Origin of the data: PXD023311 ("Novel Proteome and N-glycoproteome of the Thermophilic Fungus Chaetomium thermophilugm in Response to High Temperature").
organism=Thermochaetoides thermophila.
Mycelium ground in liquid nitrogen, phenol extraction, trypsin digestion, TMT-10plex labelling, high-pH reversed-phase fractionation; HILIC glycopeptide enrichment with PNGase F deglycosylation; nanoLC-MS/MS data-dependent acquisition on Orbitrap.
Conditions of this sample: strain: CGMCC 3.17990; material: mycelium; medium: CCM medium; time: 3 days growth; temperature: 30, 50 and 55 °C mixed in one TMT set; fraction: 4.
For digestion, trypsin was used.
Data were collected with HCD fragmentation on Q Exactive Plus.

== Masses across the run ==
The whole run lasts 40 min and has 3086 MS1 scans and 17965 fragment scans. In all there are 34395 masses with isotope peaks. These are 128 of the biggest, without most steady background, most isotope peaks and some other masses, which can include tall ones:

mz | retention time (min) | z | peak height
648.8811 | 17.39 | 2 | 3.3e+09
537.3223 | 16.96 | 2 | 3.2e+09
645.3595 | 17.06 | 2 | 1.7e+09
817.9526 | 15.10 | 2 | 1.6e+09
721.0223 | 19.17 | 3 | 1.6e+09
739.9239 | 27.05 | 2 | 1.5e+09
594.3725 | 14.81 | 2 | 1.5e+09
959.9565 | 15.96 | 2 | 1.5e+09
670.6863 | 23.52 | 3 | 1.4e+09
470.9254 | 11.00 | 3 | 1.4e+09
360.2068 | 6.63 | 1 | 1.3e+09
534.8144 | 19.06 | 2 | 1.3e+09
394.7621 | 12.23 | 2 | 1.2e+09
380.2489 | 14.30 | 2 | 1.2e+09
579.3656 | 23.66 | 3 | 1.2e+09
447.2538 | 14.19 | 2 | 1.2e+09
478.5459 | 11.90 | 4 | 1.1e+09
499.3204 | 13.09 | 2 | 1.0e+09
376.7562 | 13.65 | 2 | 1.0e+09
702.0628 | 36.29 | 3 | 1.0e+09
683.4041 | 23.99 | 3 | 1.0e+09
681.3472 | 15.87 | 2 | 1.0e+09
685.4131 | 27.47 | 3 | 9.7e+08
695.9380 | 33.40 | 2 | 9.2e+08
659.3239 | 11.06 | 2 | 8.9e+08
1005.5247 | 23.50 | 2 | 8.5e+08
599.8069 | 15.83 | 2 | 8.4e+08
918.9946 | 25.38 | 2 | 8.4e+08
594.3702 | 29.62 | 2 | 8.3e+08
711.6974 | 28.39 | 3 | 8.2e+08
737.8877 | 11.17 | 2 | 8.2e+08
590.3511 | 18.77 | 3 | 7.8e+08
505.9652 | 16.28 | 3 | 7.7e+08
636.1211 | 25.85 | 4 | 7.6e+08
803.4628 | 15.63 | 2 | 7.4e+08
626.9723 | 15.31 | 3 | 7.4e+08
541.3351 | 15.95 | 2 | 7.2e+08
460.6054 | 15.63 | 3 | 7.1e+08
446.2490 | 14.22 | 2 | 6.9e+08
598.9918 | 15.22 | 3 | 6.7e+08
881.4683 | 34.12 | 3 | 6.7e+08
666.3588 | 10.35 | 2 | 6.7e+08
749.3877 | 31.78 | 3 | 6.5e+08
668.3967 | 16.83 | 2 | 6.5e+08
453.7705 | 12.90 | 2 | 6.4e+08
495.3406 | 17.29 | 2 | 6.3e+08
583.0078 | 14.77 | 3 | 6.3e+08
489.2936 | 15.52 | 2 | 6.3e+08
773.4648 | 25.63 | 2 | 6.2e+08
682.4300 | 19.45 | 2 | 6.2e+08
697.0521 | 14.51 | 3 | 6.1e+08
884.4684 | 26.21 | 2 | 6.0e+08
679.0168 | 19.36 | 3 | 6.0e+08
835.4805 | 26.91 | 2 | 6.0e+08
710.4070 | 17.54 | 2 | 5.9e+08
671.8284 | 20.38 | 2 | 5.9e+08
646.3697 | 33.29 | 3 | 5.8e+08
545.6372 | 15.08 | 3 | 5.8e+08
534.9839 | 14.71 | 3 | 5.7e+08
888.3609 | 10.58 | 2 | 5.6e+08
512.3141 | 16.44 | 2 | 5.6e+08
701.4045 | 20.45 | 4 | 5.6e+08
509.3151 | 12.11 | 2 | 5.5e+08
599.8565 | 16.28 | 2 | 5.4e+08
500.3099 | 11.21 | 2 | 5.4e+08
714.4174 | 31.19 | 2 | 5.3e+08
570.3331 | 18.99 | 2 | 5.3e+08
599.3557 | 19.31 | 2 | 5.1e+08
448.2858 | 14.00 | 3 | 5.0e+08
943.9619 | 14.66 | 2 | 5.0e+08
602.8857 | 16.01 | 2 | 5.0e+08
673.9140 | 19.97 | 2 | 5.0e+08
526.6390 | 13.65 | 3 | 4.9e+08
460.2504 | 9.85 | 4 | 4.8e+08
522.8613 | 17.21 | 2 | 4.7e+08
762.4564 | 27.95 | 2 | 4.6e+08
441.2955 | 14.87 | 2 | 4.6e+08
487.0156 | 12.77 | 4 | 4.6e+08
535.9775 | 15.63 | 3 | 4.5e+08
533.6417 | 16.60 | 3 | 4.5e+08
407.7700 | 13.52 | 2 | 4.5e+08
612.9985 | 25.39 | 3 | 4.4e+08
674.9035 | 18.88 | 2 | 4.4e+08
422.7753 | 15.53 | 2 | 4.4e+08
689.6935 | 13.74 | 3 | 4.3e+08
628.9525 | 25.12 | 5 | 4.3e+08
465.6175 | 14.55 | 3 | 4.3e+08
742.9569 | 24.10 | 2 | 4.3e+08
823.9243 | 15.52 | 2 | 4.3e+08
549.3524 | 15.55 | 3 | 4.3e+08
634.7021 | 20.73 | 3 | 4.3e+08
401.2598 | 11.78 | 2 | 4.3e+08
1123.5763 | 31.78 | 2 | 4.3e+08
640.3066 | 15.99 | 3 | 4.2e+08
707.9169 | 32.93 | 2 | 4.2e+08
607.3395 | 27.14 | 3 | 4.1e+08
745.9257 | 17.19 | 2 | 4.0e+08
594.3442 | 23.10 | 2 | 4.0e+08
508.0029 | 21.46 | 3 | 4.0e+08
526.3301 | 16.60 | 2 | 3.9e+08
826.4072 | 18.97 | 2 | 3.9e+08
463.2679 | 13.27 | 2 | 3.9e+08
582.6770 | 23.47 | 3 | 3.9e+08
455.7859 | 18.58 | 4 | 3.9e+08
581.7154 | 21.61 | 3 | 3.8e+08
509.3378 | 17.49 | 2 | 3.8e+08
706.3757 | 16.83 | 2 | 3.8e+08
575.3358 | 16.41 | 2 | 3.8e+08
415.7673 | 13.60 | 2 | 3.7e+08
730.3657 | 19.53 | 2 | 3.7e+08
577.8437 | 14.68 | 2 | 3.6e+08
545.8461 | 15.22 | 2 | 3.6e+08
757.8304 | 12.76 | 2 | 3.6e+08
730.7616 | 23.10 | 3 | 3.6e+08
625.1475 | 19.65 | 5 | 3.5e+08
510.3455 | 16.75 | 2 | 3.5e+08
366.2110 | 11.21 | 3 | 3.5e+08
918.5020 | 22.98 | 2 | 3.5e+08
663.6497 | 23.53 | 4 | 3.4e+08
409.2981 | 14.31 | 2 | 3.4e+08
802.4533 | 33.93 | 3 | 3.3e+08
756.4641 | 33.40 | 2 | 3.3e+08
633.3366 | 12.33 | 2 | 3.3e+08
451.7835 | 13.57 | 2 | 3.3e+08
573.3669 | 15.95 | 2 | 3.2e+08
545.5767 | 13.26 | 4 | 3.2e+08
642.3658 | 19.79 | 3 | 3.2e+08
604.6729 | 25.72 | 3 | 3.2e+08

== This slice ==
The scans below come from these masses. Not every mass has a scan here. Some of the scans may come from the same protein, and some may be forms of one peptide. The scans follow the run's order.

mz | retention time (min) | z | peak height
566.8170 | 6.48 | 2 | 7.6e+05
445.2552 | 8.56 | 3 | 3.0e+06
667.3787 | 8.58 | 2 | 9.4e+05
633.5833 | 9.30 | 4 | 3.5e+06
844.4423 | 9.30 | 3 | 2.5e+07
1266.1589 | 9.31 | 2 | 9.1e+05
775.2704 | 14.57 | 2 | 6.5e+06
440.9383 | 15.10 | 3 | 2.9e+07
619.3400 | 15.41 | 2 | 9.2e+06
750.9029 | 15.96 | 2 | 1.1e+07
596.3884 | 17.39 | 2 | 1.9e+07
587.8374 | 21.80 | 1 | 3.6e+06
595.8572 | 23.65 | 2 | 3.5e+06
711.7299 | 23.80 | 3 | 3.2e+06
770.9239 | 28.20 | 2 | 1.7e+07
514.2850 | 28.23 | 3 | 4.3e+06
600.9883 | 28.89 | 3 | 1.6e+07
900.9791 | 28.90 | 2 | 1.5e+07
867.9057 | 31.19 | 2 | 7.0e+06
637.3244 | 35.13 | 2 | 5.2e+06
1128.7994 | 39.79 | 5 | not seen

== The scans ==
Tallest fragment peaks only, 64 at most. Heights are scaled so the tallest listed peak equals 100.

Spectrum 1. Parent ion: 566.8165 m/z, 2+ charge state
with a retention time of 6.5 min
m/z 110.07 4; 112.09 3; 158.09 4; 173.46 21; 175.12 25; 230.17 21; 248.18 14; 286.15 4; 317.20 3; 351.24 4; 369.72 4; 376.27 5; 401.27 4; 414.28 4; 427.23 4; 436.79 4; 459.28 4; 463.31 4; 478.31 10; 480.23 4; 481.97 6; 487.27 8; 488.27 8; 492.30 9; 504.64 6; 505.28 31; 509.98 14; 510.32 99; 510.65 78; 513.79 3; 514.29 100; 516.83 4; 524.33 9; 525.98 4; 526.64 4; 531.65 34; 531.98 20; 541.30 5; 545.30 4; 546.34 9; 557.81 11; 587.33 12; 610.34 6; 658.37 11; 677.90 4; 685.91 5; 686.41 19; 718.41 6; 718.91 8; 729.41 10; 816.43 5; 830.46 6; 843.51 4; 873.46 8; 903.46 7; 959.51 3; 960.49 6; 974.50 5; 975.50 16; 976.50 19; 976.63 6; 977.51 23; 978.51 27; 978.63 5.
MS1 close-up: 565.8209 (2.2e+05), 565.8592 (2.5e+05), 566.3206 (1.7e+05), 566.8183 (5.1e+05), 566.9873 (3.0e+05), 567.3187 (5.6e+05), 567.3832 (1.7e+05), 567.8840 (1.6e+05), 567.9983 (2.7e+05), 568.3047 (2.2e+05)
Call: [TMT6plex]-SGNVAATQR
Confidence: fairly confident
Protein: Putative pre-mRNA splicing protein (CTHT_0001190, G0RZ02, Chaetomium thermophilum)
Fragment ions:
m/z 110.07 4 <none>; 112.09 3 <imm(R-NH3)>; 158.09 4 <y(1)-NH3>; 173.46 21 <none>; 175.12 25 <y(1)>; 230.17 21 <tag ion>; 248.18 14 <none>; 286.15 4 <y(2)-NH3>; 317.20 3 <b(1)>; 351.24 4 <none>; 369.72 4 <none>; 376.27 5 <none>; 401.27 4 <none>; 414.28 4 <none>; 427.23 4 <none>; 436.79 4 <none>; 459.28 4 <none>; 463.31 4 <none>; 478.31 10 <none>; 480.23 4 <none>; 481.97 6 <none>; 487.27 8 <none>; 488.27 8 <b(3)>; 492.30 9 <none>; 504.64 6 <none>; 505.28 31 <none>; 509.98 14 <none>; 510.32 99 <none>; 510.65 78 <none>; 513.79 3 <none>; 514.29 100 <none>; 516.83 4 <none>; 524.33 9 <none>; 525.98 4 <none>; 526.64 4 <none>; 531.65 34 <none>; 531.98 20 <none>; 541.30 5 <none>; 545.30 4 <none>; 546.34 9 <none>; 557.81 11 <p-H2O(2+)>; 587.33 12 <b(4)>; 610.34 6 <none>; 658.37 11 <b(5)>; 677.90 4 <none>; 685.91 5 <none>; 686.41 19 <none>; 718.41 6 <none>; 718.91 8 <none>; 729.41 10 <b(6)>; 816.43 5 <y(8)>; 830.46 6 <b(7)>; 843.51 4 <none>; 873.46 8 <none>; 903.46 7 <none>; 959.51 3 <none>; 960.49 6 <none>; 974.50 5 <none>; 975.50 16 <none>; 976.50 19 <none>; 976.63 6 <none>; 977.51 23 <none>; 978.51 27 <none>; 978.63 5 <none>.

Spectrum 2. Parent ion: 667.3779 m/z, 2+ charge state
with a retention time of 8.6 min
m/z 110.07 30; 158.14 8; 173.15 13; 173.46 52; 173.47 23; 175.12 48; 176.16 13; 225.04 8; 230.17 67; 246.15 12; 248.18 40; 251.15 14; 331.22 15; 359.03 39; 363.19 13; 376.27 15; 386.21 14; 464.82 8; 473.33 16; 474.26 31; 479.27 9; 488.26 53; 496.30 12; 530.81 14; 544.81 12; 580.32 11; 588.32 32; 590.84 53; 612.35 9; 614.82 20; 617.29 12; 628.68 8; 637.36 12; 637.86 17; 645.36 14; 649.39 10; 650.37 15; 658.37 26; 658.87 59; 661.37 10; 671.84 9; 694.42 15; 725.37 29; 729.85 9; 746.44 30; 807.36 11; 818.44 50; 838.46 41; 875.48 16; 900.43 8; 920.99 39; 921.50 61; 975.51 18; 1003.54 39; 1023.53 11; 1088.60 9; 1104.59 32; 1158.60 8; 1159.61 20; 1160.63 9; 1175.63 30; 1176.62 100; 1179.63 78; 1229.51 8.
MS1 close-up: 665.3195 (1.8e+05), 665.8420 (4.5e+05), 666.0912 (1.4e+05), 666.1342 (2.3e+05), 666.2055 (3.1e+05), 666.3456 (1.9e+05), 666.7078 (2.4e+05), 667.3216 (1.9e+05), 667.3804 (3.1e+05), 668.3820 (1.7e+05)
Call: [TMT6plex]-TGAEHLHIAR
Confidence: confident
Protein: Presequence protease, mitochondrial (CTHT_0066280, G0SGG8, Chaetomium thermophilum)
Fragment ions:
m/z 110.07 30 <imm(H)>; 158.14 8 <none>; 173.15 13 <none>; 173.46 52 <none>; 173.47 23 <none>; 175.12 48 <y(1)>; 176.16 13 <none>; 225.04 8 <none>; 230.17 67 <tag ion>; 246.15 12 <y(2)>; 248.18 40 <none>; 251.15 14 <none>; 331.22 15 <b(1)>; 359.03 39 <none>; 363.19 13 <b(5)(2+)>; 376.27 15 <none>; 386.21 14 <none>; 464.82 8 <none>; 473.33 16 <none>; 474.26 31 <none>; 479.27 9 <y(4)-NH3>; 488.26 53 <b(7)(2+)>; 496.30 12 <y(4)>; 530.81 14 <none>; 544.81 12 <b(8)(2+)>; 580.32 11 <b(9)(2+)>; 588.32 32 <b(4)>; 590.84 53 <none>; 612.35 9 <none>; 614.82 20 <none>; 617.29 12 <none>; 628.68 8 <none>; 637.36 12 <none>; 637.86 17 <none>; 645.36 14 <none>; 649.39 10 <none>; 650.37 15 <none>; 658.37 26 <p-H2O(2+)>; 658.87 59 <p-NH3(2+)>; 661.37 10 <none>; 671.84 9 <none>; 694.42 15 <none>; 725.37 29 <b(5)>; 729.85 9 <none>; 746.44 30 <y(6)>; 807.36 11 <none>; 818.44 50 <none>; 838.46 41 <b(6)>; 875.48 16 <y(7)>; 900.43 8 <none>; 920.99 39 <none>; 921.50 61 <none>; 975.51 18 <b(7)>; 1003.54 39 <y(9)>; 1023.53 11 <none>; 1088.60 9 <b(8)>; 1104.59 32 <none>; 1158.60 8 <none>; 1159.61 20 <none>; 1160.63 9 <none>; 1175.63 30 <none>; 1176.62 100 <none>; 1179.63 78 <none>; 1229.51 8 <none>.

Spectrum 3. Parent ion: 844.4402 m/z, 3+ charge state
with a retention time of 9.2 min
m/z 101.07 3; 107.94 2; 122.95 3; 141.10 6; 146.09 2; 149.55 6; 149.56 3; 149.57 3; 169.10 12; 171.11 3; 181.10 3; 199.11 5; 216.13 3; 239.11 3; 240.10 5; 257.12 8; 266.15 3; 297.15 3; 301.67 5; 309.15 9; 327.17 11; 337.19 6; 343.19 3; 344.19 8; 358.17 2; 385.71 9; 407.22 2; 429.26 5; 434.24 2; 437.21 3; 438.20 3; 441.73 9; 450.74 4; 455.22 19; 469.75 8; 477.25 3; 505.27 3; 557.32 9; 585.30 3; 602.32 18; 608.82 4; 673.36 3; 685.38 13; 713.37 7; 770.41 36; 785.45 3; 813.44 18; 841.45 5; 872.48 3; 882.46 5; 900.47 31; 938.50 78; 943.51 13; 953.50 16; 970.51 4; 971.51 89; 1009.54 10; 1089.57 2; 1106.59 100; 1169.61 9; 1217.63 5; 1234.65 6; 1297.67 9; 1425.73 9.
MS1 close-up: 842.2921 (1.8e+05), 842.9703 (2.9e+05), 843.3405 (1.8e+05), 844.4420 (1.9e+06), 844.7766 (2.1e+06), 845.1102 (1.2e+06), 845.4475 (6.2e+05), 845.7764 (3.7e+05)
Call: [TMT6plex]-AQQQQSAPTQQPAPAPAPATTGR
Confidence: confident
Protein: SANT SWI3, ADA2, N-coR and TFIIIB'' DNA-binding domain-containing protein (CTHT_0072500, G0SFX6, Chaetomium thermophilum)
Fragment ions:
m/z 101.07 3 <imm(Q)>; 107.94 2 <none>; 122.95 3 <none>; 141.10 6 <AP-CO internal>; 146.09 2 <none>; 149.55 6 <none>; 149.56 3 <none>; 149.57 3 <none>; 169.10 12 <AP internal>; 171.11 3 <PT-CO internal>; 181.10 3 <PT-H2O internal>; 199.11 5 <PT internal>; 216.13 3 <none>; 239.11 3 <none>; 240.10 5 <none>; 257.12 8 <QQ internal>; 266.15 3 <PAP internal>; 297.15 3 <QPA internal>; 301.67 5 <y(6)(2+)>; 309.15 9 <PTQ-H2O internal>; 327.17 11 <PTQ internal>; 337.19 6 <y(7)(2+)>; 343.19 3 <none>; 344.19 8 <none>; 358.17 2 <TQQ internal>; 385.71 9 <y(8)(2+)>; 407.22 2 <none>; 429.26 5 <b(2)>; 434.24 2 <y(4)>; 437.21 3 <none>; 438.20 3 <none>; 441.73 9 <none>; 450.74 4 <none>; 455.22 19 <PTQQ internal>; 469.75 8 <y(10)(2+)>; 477.25 3 <none>; 505.27 3 <y(5)>; 557.32 9 <b(3)>; 585.30 3 <y(6)-NH3>; 602.32 18 <y(6)>; 608.82 4 <y(13)-H2O(2+)>; 673.36 3 <y(7)>; 685.38 13 <b(4)>; 713.37 7 <none>; 770.41 36 <y(8)>; 785.45 3 <a(5)>; 813.44 18 <b(5)>; 841.45 5 <y(9)>; 872.48 3 <a(6)>; 882.46 5 <b(6)-H2O>; 900.47 31 <b(6)>; 938.50 78 <y(10)>; 943.51 13 <a(7)>; 953.50 16 <b(7)-H2O>; 970.51 4 <none>; 971.51 89 <b(7)>; 1009.54 10 <y(11)>; 1089.57 2 <y(12)-NH3>; 1106.59 100 <y(12)>; 1169.61 9 <b(9)>; 1217.63 5 <y(13)-NH3>; 1234.65 6 <y(13)>; 1297.67 9 <b(10)>; 1425.73 9 <b(11)>.

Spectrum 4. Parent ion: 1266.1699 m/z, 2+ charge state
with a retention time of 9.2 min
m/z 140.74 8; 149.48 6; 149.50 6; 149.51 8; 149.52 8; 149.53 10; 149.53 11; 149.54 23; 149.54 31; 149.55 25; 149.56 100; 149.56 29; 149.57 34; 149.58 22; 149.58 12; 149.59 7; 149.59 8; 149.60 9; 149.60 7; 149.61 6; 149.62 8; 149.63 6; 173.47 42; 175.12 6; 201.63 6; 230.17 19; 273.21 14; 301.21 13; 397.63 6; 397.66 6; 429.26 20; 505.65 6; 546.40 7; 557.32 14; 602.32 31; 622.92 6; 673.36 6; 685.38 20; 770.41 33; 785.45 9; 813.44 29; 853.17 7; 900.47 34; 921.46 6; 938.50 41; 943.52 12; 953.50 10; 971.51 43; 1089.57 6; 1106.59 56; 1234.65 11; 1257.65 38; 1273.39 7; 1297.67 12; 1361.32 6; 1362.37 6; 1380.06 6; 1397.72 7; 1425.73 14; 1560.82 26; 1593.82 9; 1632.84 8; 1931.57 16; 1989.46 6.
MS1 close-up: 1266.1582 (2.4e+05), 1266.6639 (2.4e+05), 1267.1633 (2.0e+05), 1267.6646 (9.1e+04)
The same neutral mass as scan 3, in a different charge state and at about the same time. Recurring here: that scan's b(10), b(11), y(6), y(7), y(8), y(10), y(12) and y(13).
Call: [TMT6plex]-AQQQQSAPTQQPAPAPAPATTGR
Confidence: fairly confident
Protein: SANT SWI3, ADA2, N-coR and TFIIIB'' DNA-binding domain-containing protein (CTHT_0072500, G0SFX6, Chaetomium thermophilum)
Fragment ions:
m/z 140.74 8 <none>; 149.48 6 <none>; 149.50 6 <none>; 149.51 8 <none>; 149.52 8 <none>; 149.53 10 <none>; 149.53 11 <none>; 149.54 23 <none>; 149.54 31 <none>; 149.55 25 <none>; 149.56 100 <none>; 149.56 29 <none>; 149.57 34 <none>; 149.58 22 <none>; 149.58 12 <none>; 149.59 7 <none>; 149.59 8 <none>; 149.60 9 <none>; 149.60 7 <none>; 149.61 6 <none>; 149.62 8 <none>; 149.63 6 <none>; 173.47 42 <none>; 175.12 6 <y(1)>; 201.63 6 <none>; 230.17 19 <tag ion>; 273.21 14 <a(1)>; 301.21 13 <b(1)>; 397.63 6 <none>; 397.66 6 <none>; 429.26 20 <b(2)>; 505.65 6 <none>; 546.40 7 <none>; 557.32 14 <b(3)>; 602.32 31 <y(6)>; 622.92 6 <none>; 673.36 6 <y(7)>; 685.38 20 <b(4)>; 770.41 33 <y(8)>; 785.45 9 <a(5)>; 813.44 29 <b(5)>; 853.17 7 <none>; 900.47 34 <b(6)>; 921.46 6 <none>; 938.50 41 <y(10)>; 943.52 12 <a(7)>; 953.50 10 <b(7)-H2O>; 971.51 43 <b(7)>; 1089.57 6 <y(12)-NH3>; 1106.59 56 <y(12)>; 1234.65 11 <y(13)>; 1257.65 38 <p-NH3(2+)>; 1273.39 7 <none>; 1297.67 12 <b(10)>; 1361.32 6 <none>; 1362.37 6 <none>; 1380.06 6 <none>; 1397.72 7 <a(11)>; 1425.73 14 <b(11)>; 1560.82 26 <y(16)>; 1593.82 9 <b(13)>; 1632.84 8 <none>; 1931.57 16 <none>; 1989.46 6 <none>.

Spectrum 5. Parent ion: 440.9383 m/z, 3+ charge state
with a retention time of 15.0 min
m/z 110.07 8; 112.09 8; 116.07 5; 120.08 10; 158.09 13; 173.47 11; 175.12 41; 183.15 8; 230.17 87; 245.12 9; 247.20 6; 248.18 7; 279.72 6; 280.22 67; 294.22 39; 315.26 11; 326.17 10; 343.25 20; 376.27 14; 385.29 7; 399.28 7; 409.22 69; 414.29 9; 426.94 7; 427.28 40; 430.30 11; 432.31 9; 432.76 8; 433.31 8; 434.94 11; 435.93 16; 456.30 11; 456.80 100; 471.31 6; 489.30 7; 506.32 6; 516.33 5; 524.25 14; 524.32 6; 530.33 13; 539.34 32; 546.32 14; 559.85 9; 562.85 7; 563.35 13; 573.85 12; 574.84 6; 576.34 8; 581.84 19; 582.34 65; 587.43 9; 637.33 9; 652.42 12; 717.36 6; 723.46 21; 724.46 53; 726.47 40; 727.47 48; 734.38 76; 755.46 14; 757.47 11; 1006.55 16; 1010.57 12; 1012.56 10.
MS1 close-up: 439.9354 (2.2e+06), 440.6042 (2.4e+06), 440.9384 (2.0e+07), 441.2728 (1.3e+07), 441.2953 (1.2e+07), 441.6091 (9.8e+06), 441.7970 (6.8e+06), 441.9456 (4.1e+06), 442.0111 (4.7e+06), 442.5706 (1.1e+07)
Call: [TMT6plex]-K[TMT6plex]PIDFSR
Confidence: confident
Protein: Presequence protease, mitochondrial (CTHT_0066280, G0SGG8, Chaetomium thermophilum)
Fragment ions:
m/z 110.07 8 <none>; 112.09 8 <imm(R-NH3)>; 116.07 5 <none>; 120.08 10 <imm(F)>; 158.09 13 <y(1)-NH3>; 173.47 11 <none>; 175.12 41 <y(1)>; 183.15 8 <none>; 230.17 87 <tag ion>; 245.12 9 <y(2)-NH3>; 247.20 6 <none>; 248.18 7 <none>; 279.72 6 <none>; 280.22 67 <none>; 294.22 39 <b(1)(2+)>; 315.26 11 <none>; 326.17 10 <PID internal>; 343.25 20 <none>; 376.27 14 <none>; 385.29 7 <none>; 399.28 7 <b(3)(2+)>; 409.22 69 <y(3)>; 414.29 9 <none>; 426.94 7 <none>; 427.28 40 <none>; 430.30 11 <none>; 432.31 9 <none>; 432.76 8 <none>; 433.31 8 <none>; 434.94 11 <p-H2O(3+)>; 435.93 16 <none>; 456.30 11 <none>; 456.80 100 <b(4)(2+)>; 471.31 6 <none>; 489.30 7 <none>; 506.32 6 <none>; 516.33 5 <none>; 524.25 14 <y(4)>; 524.32 6 <none>; 530.33 13 <b(5)(2+)>; 539.34 32 <none>; 546.32 14 <none>; 559.85 9 <none>; 562.85 7 <none>; 563.35 13 <none>; 573.85 12 <b(6)(2+)>; 574.84 6 <none>; 576.34 8 <none>; 581.84 19 <none>; 582.34 65 <none>; 587.43 9 <b(1)>; 637.33 9 <y(5)>; 652.42 12 <none>; 717.36 6 <y(6)-NH3>; 723.46 21 <none>; 724.46 53 <none>; 726.47 40 <none>; 727.47 48 <none>; 734.38 76 <y(6)>; 755.46 14 <none>; 757.47 11 <none>; 1006.55 16 <none>; 1010.57 12 <none>; 1012.56 10 <none>.

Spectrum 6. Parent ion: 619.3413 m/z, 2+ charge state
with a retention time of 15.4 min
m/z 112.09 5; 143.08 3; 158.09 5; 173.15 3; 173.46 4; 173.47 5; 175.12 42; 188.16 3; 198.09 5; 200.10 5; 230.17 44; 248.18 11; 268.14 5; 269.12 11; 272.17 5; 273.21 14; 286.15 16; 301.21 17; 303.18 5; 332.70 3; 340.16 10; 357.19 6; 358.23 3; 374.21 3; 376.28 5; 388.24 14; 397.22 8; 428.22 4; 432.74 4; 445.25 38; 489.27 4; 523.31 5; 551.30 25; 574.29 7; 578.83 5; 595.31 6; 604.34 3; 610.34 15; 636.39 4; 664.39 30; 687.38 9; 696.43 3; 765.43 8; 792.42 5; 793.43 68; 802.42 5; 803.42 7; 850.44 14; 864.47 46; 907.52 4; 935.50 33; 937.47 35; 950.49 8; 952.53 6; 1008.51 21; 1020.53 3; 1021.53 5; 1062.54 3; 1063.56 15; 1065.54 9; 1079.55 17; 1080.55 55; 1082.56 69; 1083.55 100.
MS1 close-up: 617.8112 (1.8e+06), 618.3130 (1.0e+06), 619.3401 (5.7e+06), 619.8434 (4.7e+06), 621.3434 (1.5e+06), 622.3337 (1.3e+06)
Call: [TMT6plex]-ASYLEAAQR
Confidence: confident
Protein: Uncharacterized protein (CTHT_0052080, G0SDK2, Chaetomium thermophilum)
Fragment ions:
m/z 112.09 5 <imm(R-NH3)>; 143.08 3 <AA internal>; 158.09 5 <y(1)-NH3>; 173.15 3 <none>; 173.46 4 <none>; 173.47 5 <none>; 175.12 42 <y(1)>; 188.16 3 <none>; 198.09 5 <none>; 200.10 5 <AQ internal>; 230.17 44 <tag ion>; 248.18 11 <none>; 268.14 5 <none>; 269.12 11 <none>; 272.17 5 <none>; 273.21 14 <a(1)>; 286.15 16 <y(2)-NH3>; 301.21 17 <b(1)>; 303.18 5 <y(2)>; 332.70 3 <none>; 340.16 10 <none>; 357.19 6 <y(3)-NH3>; 358.23 3 <none>; 374.21 3 <y(3)>; 376.28 5 <none>; 388.24 14 <b(2)>; 397.22 8 <none>; 428.22 4 <y(4)-NH3>; 432.74 4 <none>; 445.25 38 <y(4)>; 489.27 4 <none>; 523.31 5 <a(3)>; 551.30 25 <b(3)>; 574.29 7 <y(5)>; 578.83 5 <none>; 595.31 6 <none>; 604.34 3 <none>; 610.34 15 <p-H2O(2+)>; 636.39 4 <a(4)>; 664.39 30 <b(4)>; 687.38 9 <y(6)>; 696.43 3 <none>; 765.43 8 <a(5)>; 792.42 5 <none>; 793.43 68 <b(5)>; 802.42 5 <none>; 803.42 7 <none>; 850.44 14 <y(7)>; 864.47 46 <b(6)>; 907.52 4 <none>; 935.50 33 <b(7)>; 937.47 35 <y(8)>; 950.49 8 <none>; 952.53 6 <none>; 1008.51 21 <none>; 1020.53 3 <none>; 1021.53 5 <none>; 1062.54 3 <none>; 1063.56 15 <b(8)>; 1065.54 9 <none>; 1079.55 17 <none>; 1080.55 55 <none>; 1082.56 69 <none>; 1083.55 100 <none>.

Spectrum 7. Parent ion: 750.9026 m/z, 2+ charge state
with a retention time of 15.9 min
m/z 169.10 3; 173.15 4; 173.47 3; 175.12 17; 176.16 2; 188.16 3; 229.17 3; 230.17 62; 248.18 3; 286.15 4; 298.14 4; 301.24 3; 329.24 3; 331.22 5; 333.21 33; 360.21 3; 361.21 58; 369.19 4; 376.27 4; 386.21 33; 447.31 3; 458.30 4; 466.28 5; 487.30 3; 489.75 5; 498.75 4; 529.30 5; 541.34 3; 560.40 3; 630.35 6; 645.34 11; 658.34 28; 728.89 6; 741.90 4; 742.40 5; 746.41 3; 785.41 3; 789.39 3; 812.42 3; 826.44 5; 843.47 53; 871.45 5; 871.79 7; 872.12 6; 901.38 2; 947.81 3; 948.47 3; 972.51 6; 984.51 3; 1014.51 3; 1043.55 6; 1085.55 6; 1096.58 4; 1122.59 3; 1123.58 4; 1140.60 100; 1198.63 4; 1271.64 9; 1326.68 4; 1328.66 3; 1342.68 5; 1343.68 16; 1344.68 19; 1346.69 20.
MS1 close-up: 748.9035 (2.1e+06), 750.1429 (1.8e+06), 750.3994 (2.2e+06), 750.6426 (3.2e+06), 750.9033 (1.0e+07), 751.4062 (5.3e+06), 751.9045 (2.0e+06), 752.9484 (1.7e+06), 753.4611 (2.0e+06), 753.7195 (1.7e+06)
Call: [TMT6plex]-MPAEPGTTALQR
Confidence: confident
Protein: Putative mitochondrial succinate-fumarate transporter protein (CTHT_0021790, G0S3M5, Chaetomium thermophilum)
Fragment ions:
m/z 169.10 3 <PA internal>; 173.15 4 <none>; 173.47 3 <none>; 175.12 17 <y(1)>; 176.16 2 <none>; 188.16 3 <none>; 229.17 3 <none>; 230.17 62 <tag ion>; 248.18 3 <none>; 286.15 4 <y(2)-NH3>; 298.14 4 <PAE internal>; 301.24 3 <none>; 329.24 3 <none>; 331.22 5 <none>; 333.21 33 <a(1)>; 360.21 3 <none>; 361.21 58 <b(1)>; 369.19 4 <none>; 376.27 4 <none>; 386.21 33 <none>; 447.31 3 <none>; 458.30 4 <none>; 466.28 5 <none>; 487.30 3 <y(4)>; 489.75 5 <none>; 498.75 4 <none>; 529.30 5 <b(3)>; 541.34 3 <none>; 560.40 3 <none>; 630.35 6 <a(4)>; 645.34 11 <none>; 658.34 28 <b(4)>; 728.89 6 <none>; 741.90 4 <p-H2O(2+)>; 742.40 5 <p-H2O(2+) 13C>; 746.41 3 <y(7)>; 785.41 3 <none>; 789.39 3 <none>; 812.42 3 <b(6)>; 826.44 5 <y(8)-NH3>; 843.47 53 <y(8)>; 871.45 5 <none>; 871.79 7 <none>; 872.12 6 <none>; 901.38 2 <none>; 947.81 3 <none>; 948.47 3 <none>; 972.51 6 <y(9)>; 984.51 3 <none>; 1014.51 3 <b(8)>; 1043.55 6 <y(10)>; 1085.55 6 <b(9)>; 1096.58 4 <none>; 1122.59 3 <y(11)-H2O>; 1123.58 4 <y(11)-NH3>; 1140.60 100 <y(11)>; 1198.63 4 <b(10)>; 1271.64 9 <none>; 1326.68 4 <none>; 1328.66 3 <none>; 1342.68 5 <none>; 1343.68 16 <none>; 1344.68 19 <none>; 1346.69 20 <none>.

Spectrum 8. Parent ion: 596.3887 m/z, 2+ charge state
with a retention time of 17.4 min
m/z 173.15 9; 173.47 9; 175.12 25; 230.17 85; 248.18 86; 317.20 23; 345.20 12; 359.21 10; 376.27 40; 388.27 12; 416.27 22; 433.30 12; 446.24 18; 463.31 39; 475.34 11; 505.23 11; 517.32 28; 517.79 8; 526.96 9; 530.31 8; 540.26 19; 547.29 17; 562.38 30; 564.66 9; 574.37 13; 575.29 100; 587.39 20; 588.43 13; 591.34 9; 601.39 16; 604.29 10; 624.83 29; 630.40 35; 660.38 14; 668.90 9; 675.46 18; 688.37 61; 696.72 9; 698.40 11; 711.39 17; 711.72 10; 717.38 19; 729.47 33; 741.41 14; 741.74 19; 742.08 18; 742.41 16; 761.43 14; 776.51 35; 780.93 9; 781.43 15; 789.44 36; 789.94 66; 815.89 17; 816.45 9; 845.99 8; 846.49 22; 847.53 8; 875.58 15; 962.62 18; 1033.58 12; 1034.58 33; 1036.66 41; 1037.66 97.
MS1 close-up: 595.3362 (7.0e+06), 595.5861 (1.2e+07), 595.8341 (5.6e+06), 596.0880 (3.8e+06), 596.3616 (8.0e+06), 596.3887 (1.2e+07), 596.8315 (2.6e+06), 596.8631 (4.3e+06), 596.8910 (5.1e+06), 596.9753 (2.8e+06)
Call: [TMT6plex]-SVTLVSK[TMT6plex]
Confidence: confident
Protein: Secreted protein (CTHT_0055900, G0SC47, Chaetomium thermophilum)
Fragment ions:
m/z 173.15 9 <none>; 173.47 9 <none>; 175.12 25 <none>; 230.17 85 <tag ion>; 248.18 86 <none>; 317.20 23 <b(1)>; 345.20 12 <none>; 359.21 10 <none>; 376.27 40 <y(1)>; 388.27 12 <a(2)>; 416.27 22 <b(2)>; 433.30 12 <none>; 446.24 18 <none>; 463.31 39 <y(2)>; 475.34 11 <none>; 505.23 11 <none>; 517.32 28 <b(3)>; 517.79 8 <none>; 526.96 9 <none>; 530.31 8 <none>; 540.26 19 <none>; 547.29 17 <none>; 562.38 30 <y(3)>; 564.66 9 <none>; 574.37 13 <none>; 575.29 100 <none>; 587.39 20 <p-H2O(2+)>; 588.43 13 <none>; 591.34 9 <none>; 601.39 16 <none>; 604.29 10 <none>; 624.83 29 <none>; 630.40 35 <b(4)>; 660.38 14 <none>; 668.90 9 <none>; 675.46 18 <y(4)>; 688.37 61 <none>; 696.72 9 <none>; 698.40 11 <none>; 711.39 17 <none>; 711.72 10 <none>; 717.38 19 <none>; 729.47 33 <b(5)>; 741.41 14 <none>; 741.74 19 <none>; 742.08 18 <none>; 742.41 16 <none>; 761.43 14 <none>; 776.51 35 <y(5)>; 780.93 9 <none>; 781.43 15 <none>; 789.44 36 <none>; 789.94 66 <none>; 815.89 17 <none>; 816.45 9 <none>; 845.99 8 <none>; 846.49 22 <none>; 847.53 8 <none>; 875.58 15 <y(6)>; 962.62 18 <none>; 1033.58 12 <none>; 1034.58 33 <none>; 1036.66 41 <none>; 1037.66 97 <none>.

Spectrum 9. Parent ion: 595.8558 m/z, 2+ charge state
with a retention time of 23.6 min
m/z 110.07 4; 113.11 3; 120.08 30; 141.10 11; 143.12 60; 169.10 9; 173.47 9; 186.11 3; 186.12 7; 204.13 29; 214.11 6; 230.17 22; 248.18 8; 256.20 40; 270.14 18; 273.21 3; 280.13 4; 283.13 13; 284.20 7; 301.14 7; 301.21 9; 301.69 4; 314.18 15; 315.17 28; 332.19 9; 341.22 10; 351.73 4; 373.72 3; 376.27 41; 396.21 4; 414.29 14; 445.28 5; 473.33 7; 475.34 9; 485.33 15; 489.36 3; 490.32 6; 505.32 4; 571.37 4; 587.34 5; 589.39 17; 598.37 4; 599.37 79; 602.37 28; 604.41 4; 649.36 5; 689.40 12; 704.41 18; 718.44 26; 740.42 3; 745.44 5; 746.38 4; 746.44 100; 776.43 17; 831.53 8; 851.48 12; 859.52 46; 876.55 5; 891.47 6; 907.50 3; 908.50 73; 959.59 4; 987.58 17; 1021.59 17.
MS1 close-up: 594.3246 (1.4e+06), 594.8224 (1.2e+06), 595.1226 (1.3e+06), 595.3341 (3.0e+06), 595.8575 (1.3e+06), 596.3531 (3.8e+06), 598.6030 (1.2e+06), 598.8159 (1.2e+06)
Call: [TMT6plex]-AIANDTK[TMT6plex]
Confidence: doubtful
Protein: Uncharacterized protein (CTHT_0052080, G0SDK2, Chaetomium thermophilum), if the peptide is right
Fragment ions:
m/z 110.07 4 <none>; 113.11 3 <none>; 120.08 30 <none>; 141.10 11 <none>; 143.12 60 <none>; 169.10 9 <none>; 173.47 9 <none>; 186.11 3 <none>; 186.12 7 <none>; 204.13 29 <none>; 214.11 6 <none>; 230.17 22 <tag ion>; 248.18 8 <none>; 256.20 40 <none>; 270.14 18 <none>; 273.21 3 <a(1)>; 280.13 4 <none>; 283.13 13 <none>; 284.20 7 <none>; 301.14 7 <none>; 301.21 9 <b(1)>; 301.69 4 <none>; 314.18 15 <none>; 315.17 28 <none>; 332.19 9 <none>; 341.22 10 <none>; 351.73 4 <none>; 373.72 3 <none>; 376.27 41 <y(1)>; 396.21 4 <none>; 414.29 14 <b(2)>; 445.28 5 <none>; 473.33 7 <none>; 475.34 9 <none>; 485.33 15 <b(3)>; 489.36 3 <none>; 490.32 6 <none>; 505.32 4 <none>; 571.37 4 <a(4)>; 587.34 5 <p-NH3(2+)>; 589.39 17 <none>; 598.37 4 <none>; 599.37 79 <b(4)>; 602.37 28 <none>; 604.41 4 <none>; 649.36 5 <none>; 689.40 12 <none>; 704.41 18 <none>; 718.44 26 <none>; 740.42 3 <none>; 745.44 5 <none>; 746.38 4 <none>; 746.44 100 <none>; 776.43 17 <none>; 831.53 8 <none>; 851.48 12 <none>; 859.52 46 <none>; 876.55 5 <none>; 891.47 6 <none>; 907.50 3 <none>; 908.50 73 <none>; 959.59 4 <none>; 987.58 17 <none>; 1021.59 17 <none>.

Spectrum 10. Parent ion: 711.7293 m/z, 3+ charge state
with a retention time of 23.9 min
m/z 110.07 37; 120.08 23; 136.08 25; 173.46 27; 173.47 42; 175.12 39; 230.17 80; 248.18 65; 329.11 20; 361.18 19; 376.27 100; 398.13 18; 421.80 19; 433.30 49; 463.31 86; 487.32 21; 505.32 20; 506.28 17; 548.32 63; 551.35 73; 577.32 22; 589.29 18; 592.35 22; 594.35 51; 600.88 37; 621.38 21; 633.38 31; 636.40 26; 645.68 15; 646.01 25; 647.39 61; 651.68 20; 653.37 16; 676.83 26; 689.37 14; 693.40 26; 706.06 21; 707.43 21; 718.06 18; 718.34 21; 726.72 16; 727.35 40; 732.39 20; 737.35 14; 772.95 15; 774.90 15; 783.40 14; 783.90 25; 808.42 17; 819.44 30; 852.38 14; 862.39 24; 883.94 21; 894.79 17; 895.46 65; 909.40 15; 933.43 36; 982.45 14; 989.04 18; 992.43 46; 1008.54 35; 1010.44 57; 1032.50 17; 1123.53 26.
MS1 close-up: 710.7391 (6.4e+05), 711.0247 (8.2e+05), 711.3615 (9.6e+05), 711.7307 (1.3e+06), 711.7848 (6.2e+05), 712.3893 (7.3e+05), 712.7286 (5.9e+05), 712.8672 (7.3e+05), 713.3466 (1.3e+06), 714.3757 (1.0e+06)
Call: [TMT6plex]-K[TMT6plex]LAAMQVAASDLDADR
Confidence: confident
Protein: Putative pre-mRNA splicing protein (CTHT_0001190, G0RZ02, Chaetomium thermophilum)
Fragment ions:
m/z 110.07 37 <none>; 120.08 23 <none>; 136.08 25 <none>; 173.46 27 <none>; 173.47 42 <none>; 175.12 39 <y(1)>; 230.17 80 <tag ion>; 248.18 65 <none>; 329.11 20 <none>; 361.18 19 <y(3)>; 376.27 100 <none>; 398.13 18 <none>; 421.80 19 <b(4)(2+)>; 433.30 49 <none>; 463.31 86 <none>; 487.32 21 <b(5)(2+)>; 505.32 20 <none>; 506.28 17 <none>; 548.32 63 <none>; 551.35 73 <b(6)(2+)>; 577.32 22 <none>; 589.29 18 <y(5)>; 592.35 22 <none>; 594.35 51 <none>; 600.88 37 <b(7)(2+)>; 621.38 21 <none>; 633.38 31 <none>; 636.40 26 <b(8)(2+)>; 645.68 15 <none>; 646.01 25 <none>; 647.39 61 <none>; 651.68 20 <none>; 653.37 16 <none>; 676.83 26 <none>; 689.37 14 <none>; 693.40 26 <none>; 706.06 21 <p-NH3(3+)>; 707.43 21 <none>; 718.06 18 <none>; 718.34 21 <none>; 726.72 16 <none>; 727.35 40 <none>; 732.39 20 <none>; 737.35 14 <none>; 772.95 15 <b(11)(2+)>; 774.90 15 <none>; 783.40 14 <none>; 783.90 25 <none>; 808.42 17 <none>; 819.44 30 <none>; 852.38 14 <none>; 862.39 24 <y(8)>; 883.94 21 <none>; 894.79 17 <none>; 895.46 65 <none>; 909.40 15 <none>; 933.43 36 <y(9)>; 982.45 14 <none>; 989.04 18 <none>; 992.43 46 <none>; 1008.54 35 <none>; 1010.44 57 <none>; 1032.50 17 <y(10)>; 1123.53 26 <none>.

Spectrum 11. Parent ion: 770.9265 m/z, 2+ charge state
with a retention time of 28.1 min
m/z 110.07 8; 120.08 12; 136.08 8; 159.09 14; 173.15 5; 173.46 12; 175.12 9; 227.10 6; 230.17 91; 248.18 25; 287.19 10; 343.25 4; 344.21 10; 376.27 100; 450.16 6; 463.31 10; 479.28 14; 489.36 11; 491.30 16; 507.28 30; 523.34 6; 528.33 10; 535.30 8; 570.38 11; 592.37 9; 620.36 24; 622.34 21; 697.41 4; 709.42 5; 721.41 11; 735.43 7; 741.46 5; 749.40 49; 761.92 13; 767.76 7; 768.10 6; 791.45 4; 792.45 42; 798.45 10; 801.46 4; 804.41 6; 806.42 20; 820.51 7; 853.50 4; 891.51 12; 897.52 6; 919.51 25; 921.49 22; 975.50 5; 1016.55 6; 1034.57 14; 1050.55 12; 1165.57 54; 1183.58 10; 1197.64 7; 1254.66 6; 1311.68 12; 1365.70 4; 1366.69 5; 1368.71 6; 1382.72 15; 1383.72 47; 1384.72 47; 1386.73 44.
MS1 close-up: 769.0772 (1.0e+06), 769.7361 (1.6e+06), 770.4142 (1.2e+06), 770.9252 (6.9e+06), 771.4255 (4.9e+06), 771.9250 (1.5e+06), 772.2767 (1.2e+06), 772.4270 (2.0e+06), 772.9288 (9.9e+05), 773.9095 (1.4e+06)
Call: [TMT6plex]-GGYLEGLMDK[TMT6plex]
Confidence: confident
Protein: Presequence protease, mitochondrial (CTHT_0066280, G0SGG8, Chaetomium thermophilum)
Fragment ions:
m/z 110.07 8 <none>; 120.08 12 <none>; 136.08 8 <imm(Y)>; 159.09 14 <none>; 173.15 5 <none>; 173.46 12 <none>; 175.12 9 <none>; 227.10 6 <none>; 230.17 91 <tag ion>; 248.18 25 <none>; 287.19 10 <b(1)>; 343.25 4 <none>; 344.21 10 <b(2)>; 376.27 100 <y(1)>; 450.16 6 <none>; 463.31 10 <none>; 479.28 14 <a(3)>; 489.36 11 <none>; 491.30 16 <y(2)>; 507.28 30 <b(3)>; 523.34 6 <none>; 528.33 10 <none>; 535.30 8 <none>; 570.38 11 <none>; 592.37 9 <a(4)>; 620.36 24 <b(4)>; 622.34 21 <y(3)>; 697.41 4 <none>; 709.42 5 <none>; 721.41 11 <a(5)>; 735.43 7 <y(4)>; 741.46 5 <none>; 749.40 49 <b(5)>; 761.92 13 <p-H2O(2+)>; 767.76 7 <none>; 768.10 6 <none>; 791.45 4 <none>; 792.45 42 <y(5)>; 798.45 10 <none>; 801.46 4 <none>; 804.41 6 <none>; 806.42 20 <b(6)>; 820.51 7 <none>; 853.50 4 <none>; 891.51 12 <a(7)>; 897.52 6 <none>; 919.51 25 <b(7)>; 921.49 22 <y(6)>; 975.50 5 <none>; 1016.55 6 <none>; 1034.57 14 <y(7)>; 1050.55 12 <b(8)>; 1165.57 54 <b(9)>; 1183.58 10 <none>; 1197.64 7 <y(8)>; 1254.66 6 <y(9)>; 1311.68 12 <none>; 1365.70 4 <none>; 1366.69 5 <none>; 1368.71 6 <none>; 1382.72 15 <none>; 1383.72 47 <none>; 1384.72 47 <none>; 1386.73 44 <none>.

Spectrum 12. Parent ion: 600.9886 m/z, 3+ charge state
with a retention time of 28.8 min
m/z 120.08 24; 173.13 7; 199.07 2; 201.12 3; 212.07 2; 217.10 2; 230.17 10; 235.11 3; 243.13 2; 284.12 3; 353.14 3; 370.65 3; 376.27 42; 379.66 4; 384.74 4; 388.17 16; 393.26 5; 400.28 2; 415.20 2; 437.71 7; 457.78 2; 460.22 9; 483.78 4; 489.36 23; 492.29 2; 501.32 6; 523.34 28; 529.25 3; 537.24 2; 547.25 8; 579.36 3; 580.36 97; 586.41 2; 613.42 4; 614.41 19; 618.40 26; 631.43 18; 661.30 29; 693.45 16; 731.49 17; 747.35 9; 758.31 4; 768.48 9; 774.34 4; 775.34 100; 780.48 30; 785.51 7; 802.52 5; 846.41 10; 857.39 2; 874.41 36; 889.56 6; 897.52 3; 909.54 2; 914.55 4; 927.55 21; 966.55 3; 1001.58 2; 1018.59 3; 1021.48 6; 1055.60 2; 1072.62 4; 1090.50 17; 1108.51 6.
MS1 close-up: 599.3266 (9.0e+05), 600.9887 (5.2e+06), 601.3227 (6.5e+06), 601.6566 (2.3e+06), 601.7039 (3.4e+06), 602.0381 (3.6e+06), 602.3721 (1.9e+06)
Call: [TMT6plex]-DDSNNVFSIGFK[TMT6plex]
Confidence: confident
Protein: Presequence protease, mitochondrial (CTHT_0066280, G0SGG8, Chaetomium thermophilum)
Fragment ions:
m/z 120.08 24 <imm(F)>; 173.13 7 <SI-CO internal>; 199.07 2 <none>; 201.12 3 <SI internal>; 212.07 2 <none>; 217.10 2 <FS-H2O internal>; 230.17 10 <tag ion>; 235.11 3 <FS internal>; 243.13 2 <none>; 284.12 3 <none>; 353.14 3 <none>; 370.65 3 <none>; 376.27 42 <y(1)>; 379.66 4 <none>; 384.74 4 <none>; 388.17 16 <none>; 393.26 5 <none>; 400.28 2 <none>; 415.20 2 <none>; 437.71 7 <none>; 457.78 2 <none>; 460.22 9 <b(2)>; 483.78 4 <none>; 489.36 23 <none>; 492.29 2 <none>; 501.32 6 <none>; 523.34 28 <y(2)>; 529.25 3 <b(3)-H2O>; 537.24 2 <none>; 547.25 8 <b(3)>; 579.36 3 <none>; 580.36 97 <y(3)>; 586.41 2 <none>; 613.42 4 <none>; 614.41 19 <none>; 618.40 26 <none>; 631.43 18 <none>; 661.30 29 <b(4)>; 693.45 16 <y(4)>; 731.49 17 <none>; 747.35 9 <a(5)>; 758.31 4 <b(5)-NH3>; 768.48 9 <none>; 774.34 4 <none>; 775.34 100 <b(5)>; 780.48 30 <y(5)>; 785.51 7 <none>; 802.52 5 <none>; 846.41 10 <a(6)>; 857.39 2 <b(6)-NH3>; 874.41 36 <b(6)>; 889.56 6 <none>; 897.52 3 <none>; 909.54 2 <y(6)-H2O>; 914.55 4 <none>; 927.55 21 <y(6)>; 966.55 3 <none>; 1001.58 2 <none>; 1018.59 3 <none>; 1021.48 6 <b(7)>; 1055.60 2 <none>; 1072.62 4 <none>; 1090.50 17 <b(8)-H2O>; 1108.51 6 <b(8)>.

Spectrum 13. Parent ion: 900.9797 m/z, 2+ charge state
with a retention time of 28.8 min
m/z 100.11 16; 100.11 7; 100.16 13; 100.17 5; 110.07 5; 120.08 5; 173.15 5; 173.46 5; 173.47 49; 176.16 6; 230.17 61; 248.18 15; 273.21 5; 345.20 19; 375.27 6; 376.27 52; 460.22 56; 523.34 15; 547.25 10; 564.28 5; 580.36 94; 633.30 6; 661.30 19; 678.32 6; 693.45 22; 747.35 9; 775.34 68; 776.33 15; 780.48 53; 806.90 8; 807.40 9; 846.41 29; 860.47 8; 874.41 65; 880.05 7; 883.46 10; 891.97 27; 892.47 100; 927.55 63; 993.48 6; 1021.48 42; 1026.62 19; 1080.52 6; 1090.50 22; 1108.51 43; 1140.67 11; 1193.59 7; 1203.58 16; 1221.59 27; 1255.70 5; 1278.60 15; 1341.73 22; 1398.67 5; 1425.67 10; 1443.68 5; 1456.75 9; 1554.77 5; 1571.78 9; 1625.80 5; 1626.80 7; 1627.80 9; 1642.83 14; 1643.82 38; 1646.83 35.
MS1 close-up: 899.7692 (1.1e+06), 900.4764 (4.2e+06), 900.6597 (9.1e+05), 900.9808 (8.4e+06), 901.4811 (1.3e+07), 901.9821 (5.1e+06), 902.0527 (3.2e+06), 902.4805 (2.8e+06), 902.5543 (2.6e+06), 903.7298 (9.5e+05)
Same neutral mass as scan 12, in a different charge state and at about the same time. Shared peaks include that scan's b(7), b(8), y(1), y(2), y(3), y(4), y(5) and y(6).
Call: [TMT6plex]-DDSNNVFSIGFK[TMT6plex]
Confidence: confident
Protein: Presequence protease, mitochondrial (CTHT_0066280, G0SGG8, Chaetomium thermophilum)
Fragment ions:
m/z 100.11 16 <none>; 100.11 7 <none>; 100.16 13 <none>; 100.17 5 <none>; 110.07 5 <none>; 120.08 5 <imm(F)>; 173.15 5 <none>; 173.46 5 <none>; 173.47 49 <none>; 176.16 6 <none>; 230.17 61 <tag ion>; 248.18 15 <none>; 273.21 5 <none>; 345.20 19 <b(1)>; 375.27 6 <none>; 376.27 52 <y(1)>; 460.22 56 <b(2)>; 523.34 15 <y(2)>; 547.25 10 <b(3)>; 564.28 5 <none>; 580.36 94 <y(3)>; 633.30 6 <a(4)>; 661.30 19 <b(4)>; 678.32 6 <none>; 693.45 22 <y(4)>; 747.35 9 <a(5)>; 775.34 68 <b(5)>; 776.33 15 <none>; 780.48 53 <y(5)>; 806.90 8 <none>; 807.40 9 <none>; 846.41 29 <a(6)>; 860.47 8 <none>; 874.41 65 <b(6)>; 880.05 7 <none>; 883.46 10 <none>; 891.97 27 <p-H2O(2+)>; 892.47 100 <p-NH3(2+)>; 927.55 63 <y(6)>; 993.48 6 <a(7)>; 1021.48 42 <b(7)>; 1026.62 19 <y(7)>; 1080.52 6 <a(8)>; 1090.50 22 <b(8)-H2O>; 1108.51 43 <b(8)>; 1140.67 11 <y(8)>; 1193.59 7 <a(9)>; 1203.58 16 <b(9)-H2O>; 1221.59 27 <b(9)>; 1255.70 5 <none>; 1278.60 15 <b(10)>; 1341.73 22 <y(10)>; 1398.67 5 <none>; 1425.67 10 <b(11)>; 1443.68 5 <none>; 1456.75 9 <y(11)>; 1554.77 5 <none>; 1571.78 9 <none>; 1625.80 5 <none>; 1626.80 7 <none>; 1627.80 9 <none>; 1642.83 14 <none>; 1643.82 38 <none>; 1646.83 35 <none>.

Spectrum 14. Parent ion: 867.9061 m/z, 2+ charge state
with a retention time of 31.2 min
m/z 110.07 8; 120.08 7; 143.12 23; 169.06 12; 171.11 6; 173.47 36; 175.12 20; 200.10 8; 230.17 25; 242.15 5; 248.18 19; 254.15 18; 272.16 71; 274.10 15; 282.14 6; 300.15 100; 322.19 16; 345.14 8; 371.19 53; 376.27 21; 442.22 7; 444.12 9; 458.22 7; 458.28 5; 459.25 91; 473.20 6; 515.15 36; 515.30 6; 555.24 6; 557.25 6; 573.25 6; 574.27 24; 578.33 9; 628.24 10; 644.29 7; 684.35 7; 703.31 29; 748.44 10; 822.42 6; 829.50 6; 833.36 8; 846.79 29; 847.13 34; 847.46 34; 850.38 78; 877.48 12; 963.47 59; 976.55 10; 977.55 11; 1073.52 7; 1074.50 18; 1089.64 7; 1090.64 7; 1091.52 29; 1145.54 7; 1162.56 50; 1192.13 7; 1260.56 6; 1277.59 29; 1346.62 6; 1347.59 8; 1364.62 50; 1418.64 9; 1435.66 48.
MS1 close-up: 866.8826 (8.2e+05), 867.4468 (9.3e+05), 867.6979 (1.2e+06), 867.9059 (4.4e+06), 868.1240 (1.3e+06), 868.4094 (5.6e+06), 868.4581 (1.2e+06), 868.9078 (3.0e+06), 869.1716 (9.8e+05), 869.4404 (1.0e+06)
Call: [Acetyl]-SGIASDAQLFEDHFR
Confidence: confident
Protein: DNA-directed RNA polymerases I, II, and III subunit RPABC3 (CTHT_0033930, G0S625, Chaetomium thermophilum)
Fragment ions:
m/z 110.07 8 <imm(H)>; 120.08 7 <imm(F)>; 143.12 23 <GI-CO internal>; 169.06 12 <b(2)-H2O>; 171.11 6 <GI internal>; 173.47 36 <none>; 175.12 20 <y(1)>; 200.10 8 <AQ internal>; 230.17 25 <none>; 242.15 5 <QL internal>; 248.18 19 <none>; 254.15 18 <none>; 272.16 71 <a(3)>; 274.10 15 <ASD internal>; 282.14 6 <b(3)-H2O>; 300.15 100 <b(3)>; 322.19 16 <y(2)>; 345.14 8 <ASDA internal>; 371.19 53 <b(4)>; 376.27 21 <none>; 442.22 7 <y(3)-NH3>; 444.12 9 <none>; 458.22 7 <b(5)>; 458.28 5 <none>; 459.25 91 <y(3)>; 473.20 6 <none>; 515.15 36 <none>; 515.30 6 <none>; 555.24 6 <b(6)-H2O>; 557.25 6 <y(4)-NH3>; 573.25 6 <b(6)>; 574.27 24 <y(4)>; 578.33 9 <none>; 628.24 10 <none>; 644.29 7 <b(7)>; 684.35 7 <none>; 703.31 29 <y(5)>; 748.44 10 <none>; 822.42 6 <none>; 829.50 6 <none>; 833.36 8 <y(6)-NH3>; 846.79 29 <none>; 847.13 34 <none>; 847.46 34 <none>; 850.38 78 <y(6)>; 877.48 12 <none>; 963.47 59 <y(7)>; 976.55 10 <none>; 977.55 11 <none>; 1073.52 7 <y(8)-H2O>; 1074.50 18 <y(8)-NH3>; 1089.64 7 <none>; 1090.64 7 <none>; 1091.52 29 <y(8)>; 1145.54 7 <y(9)-NH3>; 1162.56 50 <y(9)>; 1192.13 7 <none>; 1260.56 6 <y(10)-NH3>; 1277.59 29 <y(10)>; 1346.62 6 <y(11)-H2O>; 1347.59 8 <y(11)-NH3>; 1364.62 50 <y(11)>; 1418.64 9 <y(12)-NH3>; 1435.66 48 <y(12)>.

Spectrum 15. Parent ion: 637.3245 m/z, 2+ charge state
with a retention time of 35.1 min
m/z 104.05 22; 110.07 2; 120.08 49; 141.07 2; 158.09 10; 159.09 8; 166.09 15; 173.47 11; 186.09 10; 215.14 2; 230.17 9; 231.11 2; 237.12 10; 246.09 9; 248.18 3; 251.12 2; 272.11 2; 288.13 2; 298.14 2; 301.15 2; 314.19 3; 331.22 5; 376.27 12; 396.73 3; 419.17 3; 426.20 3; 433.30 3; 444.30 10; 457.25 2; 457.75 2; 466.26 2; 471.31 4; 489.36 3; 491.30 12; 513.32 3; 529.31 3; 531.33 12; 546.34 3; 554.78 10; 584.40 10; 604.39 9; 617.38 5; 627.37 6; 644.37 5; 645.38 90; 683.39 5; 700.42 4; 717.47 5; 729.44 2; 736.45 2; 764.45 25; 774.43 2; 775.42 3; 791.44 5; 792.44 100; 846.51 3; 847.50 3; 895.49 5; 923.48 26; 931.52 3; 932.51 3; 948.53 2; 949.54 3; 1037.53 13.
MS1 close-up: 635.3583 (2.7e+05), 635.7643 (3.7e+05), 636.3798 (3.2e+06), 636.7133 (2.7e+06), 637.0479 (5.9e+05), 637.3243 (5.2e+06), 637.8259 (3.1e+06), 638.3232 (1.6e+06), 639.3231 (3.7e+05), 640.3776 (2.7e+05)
Call: [TMT6plex]-TLSNFMNAF
Confidence: confident
Protein: Presequence protease, mitochondrial (CTHT_0066280, G0SGG8, Chaetomium thermophilum)
Fragment ions:
m/z 104.05 22 <imm(M)>; 110.07 2 <none>; 120.08 49 <imm(F)>; 141.07 2 <none>; 158.09 10 <NA-CO internal>; 159.09 8 <none>; 166.09 15 <y(1)>; 173.47 11 <none>; 186.09 10 <NA internal>; 215.14 2 <none>; 230.17 9 <tag ion>; 231.11 2 <none>; 237.12 10 <y(2)>; 246.09 9 <MN internal>; 248.18 3 <none>; 251.12 2 <none>; 272.11 2 <none>; 288.13 2 <none>; 298.14 2 <none>; 301.15 2 <none>; 314.19 3 <none>; 331.22 5 <b(1)>; 376.27 12 <none>; 396.73 3 <none>; 419.17 3 <none>; 426.20 3 <none>; 433.30 3 <none>; 444.30 10 <b(2)>; 457.25 2 <none>; 457.75 2 <none>; 466.26 2 <none>; 471.31 4 <none>; 489.36 3 <none>; 491.30 12 <none>; 513.32 3 <b(3)-H2O>; 529.31 3 <none>; 531.33 12 <b(3)>; 546.34 3 <none>; 554.78 10 <none>; 584.40 10 <none>; 604.39 9 <none>; 617.38 5 <a(4)>; 627.37 6 <b(4)-H2O>; 644.37 5 <none>; 645.38 90 <b(4)>; 683.39 5 <none>; 700.42 4 <none>; 717.47 5 <none>; 729.44 2 <none>; 736.45 2 <none>; 764.45 25 <a(5)>; 774.43 2 <b(5)-H2O>; 775.42 3 <b(5)-NH3>; 791.44 5 <none>; 792.44 100 <b(5)>; 846.51 3 <none>; 847.50 3 <none>; 895.49 5 <a(6)>; 923.48 26 <b(6)>; 931.52 3 <none>; 932.51 3 <none>; 948.53 2 <none>; 949.54 3 <none>; 1037.53 13 <b(7)>.

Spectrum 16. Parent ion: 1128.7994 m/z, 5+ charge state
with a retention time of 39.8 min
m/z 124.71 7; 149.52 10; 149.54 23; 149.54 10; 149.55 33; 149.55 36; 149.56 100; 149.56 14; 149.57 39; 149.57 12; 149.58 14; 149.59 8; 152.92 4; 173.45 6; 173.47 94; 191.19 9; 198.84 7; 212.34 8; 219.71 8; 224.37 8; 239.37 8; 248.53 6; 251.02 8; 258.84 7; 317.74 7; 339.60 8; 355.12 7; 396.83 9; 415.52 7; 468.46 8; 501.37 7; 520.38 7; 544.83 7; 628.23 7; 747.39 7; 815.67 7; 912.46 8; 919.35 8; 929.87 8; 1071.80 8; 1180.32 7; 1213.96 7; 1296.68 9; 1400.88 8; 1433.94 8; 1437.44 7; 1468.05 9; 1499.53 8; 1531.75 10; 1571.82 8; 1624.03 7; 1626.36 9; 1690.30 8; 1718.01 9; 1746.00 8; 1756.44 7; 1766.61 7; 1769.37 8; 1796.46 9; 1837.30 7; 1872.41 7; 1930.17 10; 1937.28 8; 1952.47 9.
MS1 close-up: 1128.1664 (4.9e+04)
Call: not identified

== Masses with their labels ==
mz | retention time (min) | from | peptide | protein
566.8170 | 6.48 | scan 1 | [TMT6plex]-SGNVAATQR | Putative pre-mRNA splicing protein (G0RZ02)
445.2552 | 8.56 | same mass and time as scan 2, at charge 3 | [TMT6plex]-TGAEHLHIAR | Presequence protease, mitochondrial (G0SGG8)
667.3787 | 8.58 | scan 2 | [TMT6plex]-TGAEHLHIAR | Presequence protease, mitochondrial (G0SGG8)
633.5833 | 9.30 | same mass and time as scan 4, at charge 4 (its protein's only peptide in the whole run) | [TMT6plex]-AQQQQSAPTQQPAPAPAPATTGR | SANT SWI3, ADA2, N-coR and TFIIIB'' DNA-binding domain-containing protein (G0SFX6) (rests on one peptide)
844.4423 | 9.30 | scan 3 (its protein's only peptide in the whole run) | [TMT6plex]-AQQQQSAPTQQPAPAPAPATTGR | SANT SWI3, ADA2, N-coR and TFIIIB'' DNA-binding domain-containing protein (G0SFX6) (rests on one peptide)
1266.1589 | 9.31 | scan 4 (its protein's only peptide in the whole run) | [TMT6plex]-AQQQQSAPTQQPAPAPAPATTGR | SANT SWI3, ADA2, N-coR and TFIIIB'' DNA-binding domain-containing protein (G0SFX6) (rests on one peptide)
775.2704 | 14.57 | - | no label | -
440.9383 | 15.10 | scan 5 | [TMT6plex]-K[TMT6plex]PIDFSR | Presequence protease, mitochondrial (G0SGG8)
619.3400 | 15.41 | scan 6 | [TMT6plex]-ASYLEAAQR | Uncharacterized protein (G0SDK2)
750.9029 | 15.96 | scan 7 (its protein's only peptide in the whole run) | [TMT6plex]-MPAEPGTTALQR | Putative mitochondrial succinate-fumarate transporter protein (G0S3M5) (rests on one peptide)
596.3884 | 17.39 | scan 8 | [TMT6plex]-SVTLVSK[TMT6plex] | Secreted protein (G0SC47)
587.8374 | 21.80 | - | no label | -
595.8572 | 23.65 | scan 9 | [TMT6plex]-AIANDTK[TMT6plex] (only a guess) | Uncharacterized protein (G0SDK2), if the peptide is right
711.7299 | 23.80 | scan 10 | [TMT6plex]-K[TMT6plex]LAAMQVAASDLDADR | Putative pre-mRNA splicing protein (G0RZ02)
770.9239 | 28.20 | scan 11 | [TMT6plex]-GGYLEGLMDK[TMT6plex] | Presequence protease, mitochondrial (G0SGG8)
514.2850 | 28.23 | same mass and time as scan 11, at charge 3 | [TMT6plex]-GGYLEGLMDK[TMT6plex] | Presequence protease, mitochondrial (G0SGG8)
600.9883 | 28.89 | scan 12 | [TMT6plex]-DDSNNVFSIGFK[TMT6plex] | Presequence protease, mitochondrial (G0SGG8)
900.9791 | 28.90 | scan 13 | [TMT6plex]-DDSNNVFSIGFK[TMT6plex] | Presequence protease, mitochondrial (G0SGG8)
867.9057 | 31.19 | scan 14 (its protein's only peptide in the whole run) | [Acetyl]-SGIASDAQLFEDHFR | DNA-directed RNA polymerases I, II, and III subunit RPABC3 (G0S625) (rests on one peptide)
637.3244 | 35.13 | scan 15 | [TMT6plex]-TLSNFMNAF | Presequence protease, mitochondrial (G0SGG8)
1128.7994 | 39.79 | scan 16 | no label | -

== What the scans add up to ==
- Scans 1 and 10: 2 peptides of Putative pre-mRNA splicing protein (CTHT_0001190, G0RZ02, Chaetomium thermophilum). These scans cover residues 17-25 and 376-391 of its 445 residues.
- Scans 2, 5, 11, 12, 13 and 15: 5 peptides of Presequence protease, mitochondrial (CTHT_0066280, G0SGG8, Chaetomium thermophilum). These scans cover residues 52-73, 110-118, 466-475 and 809-815 of its 1011 residues.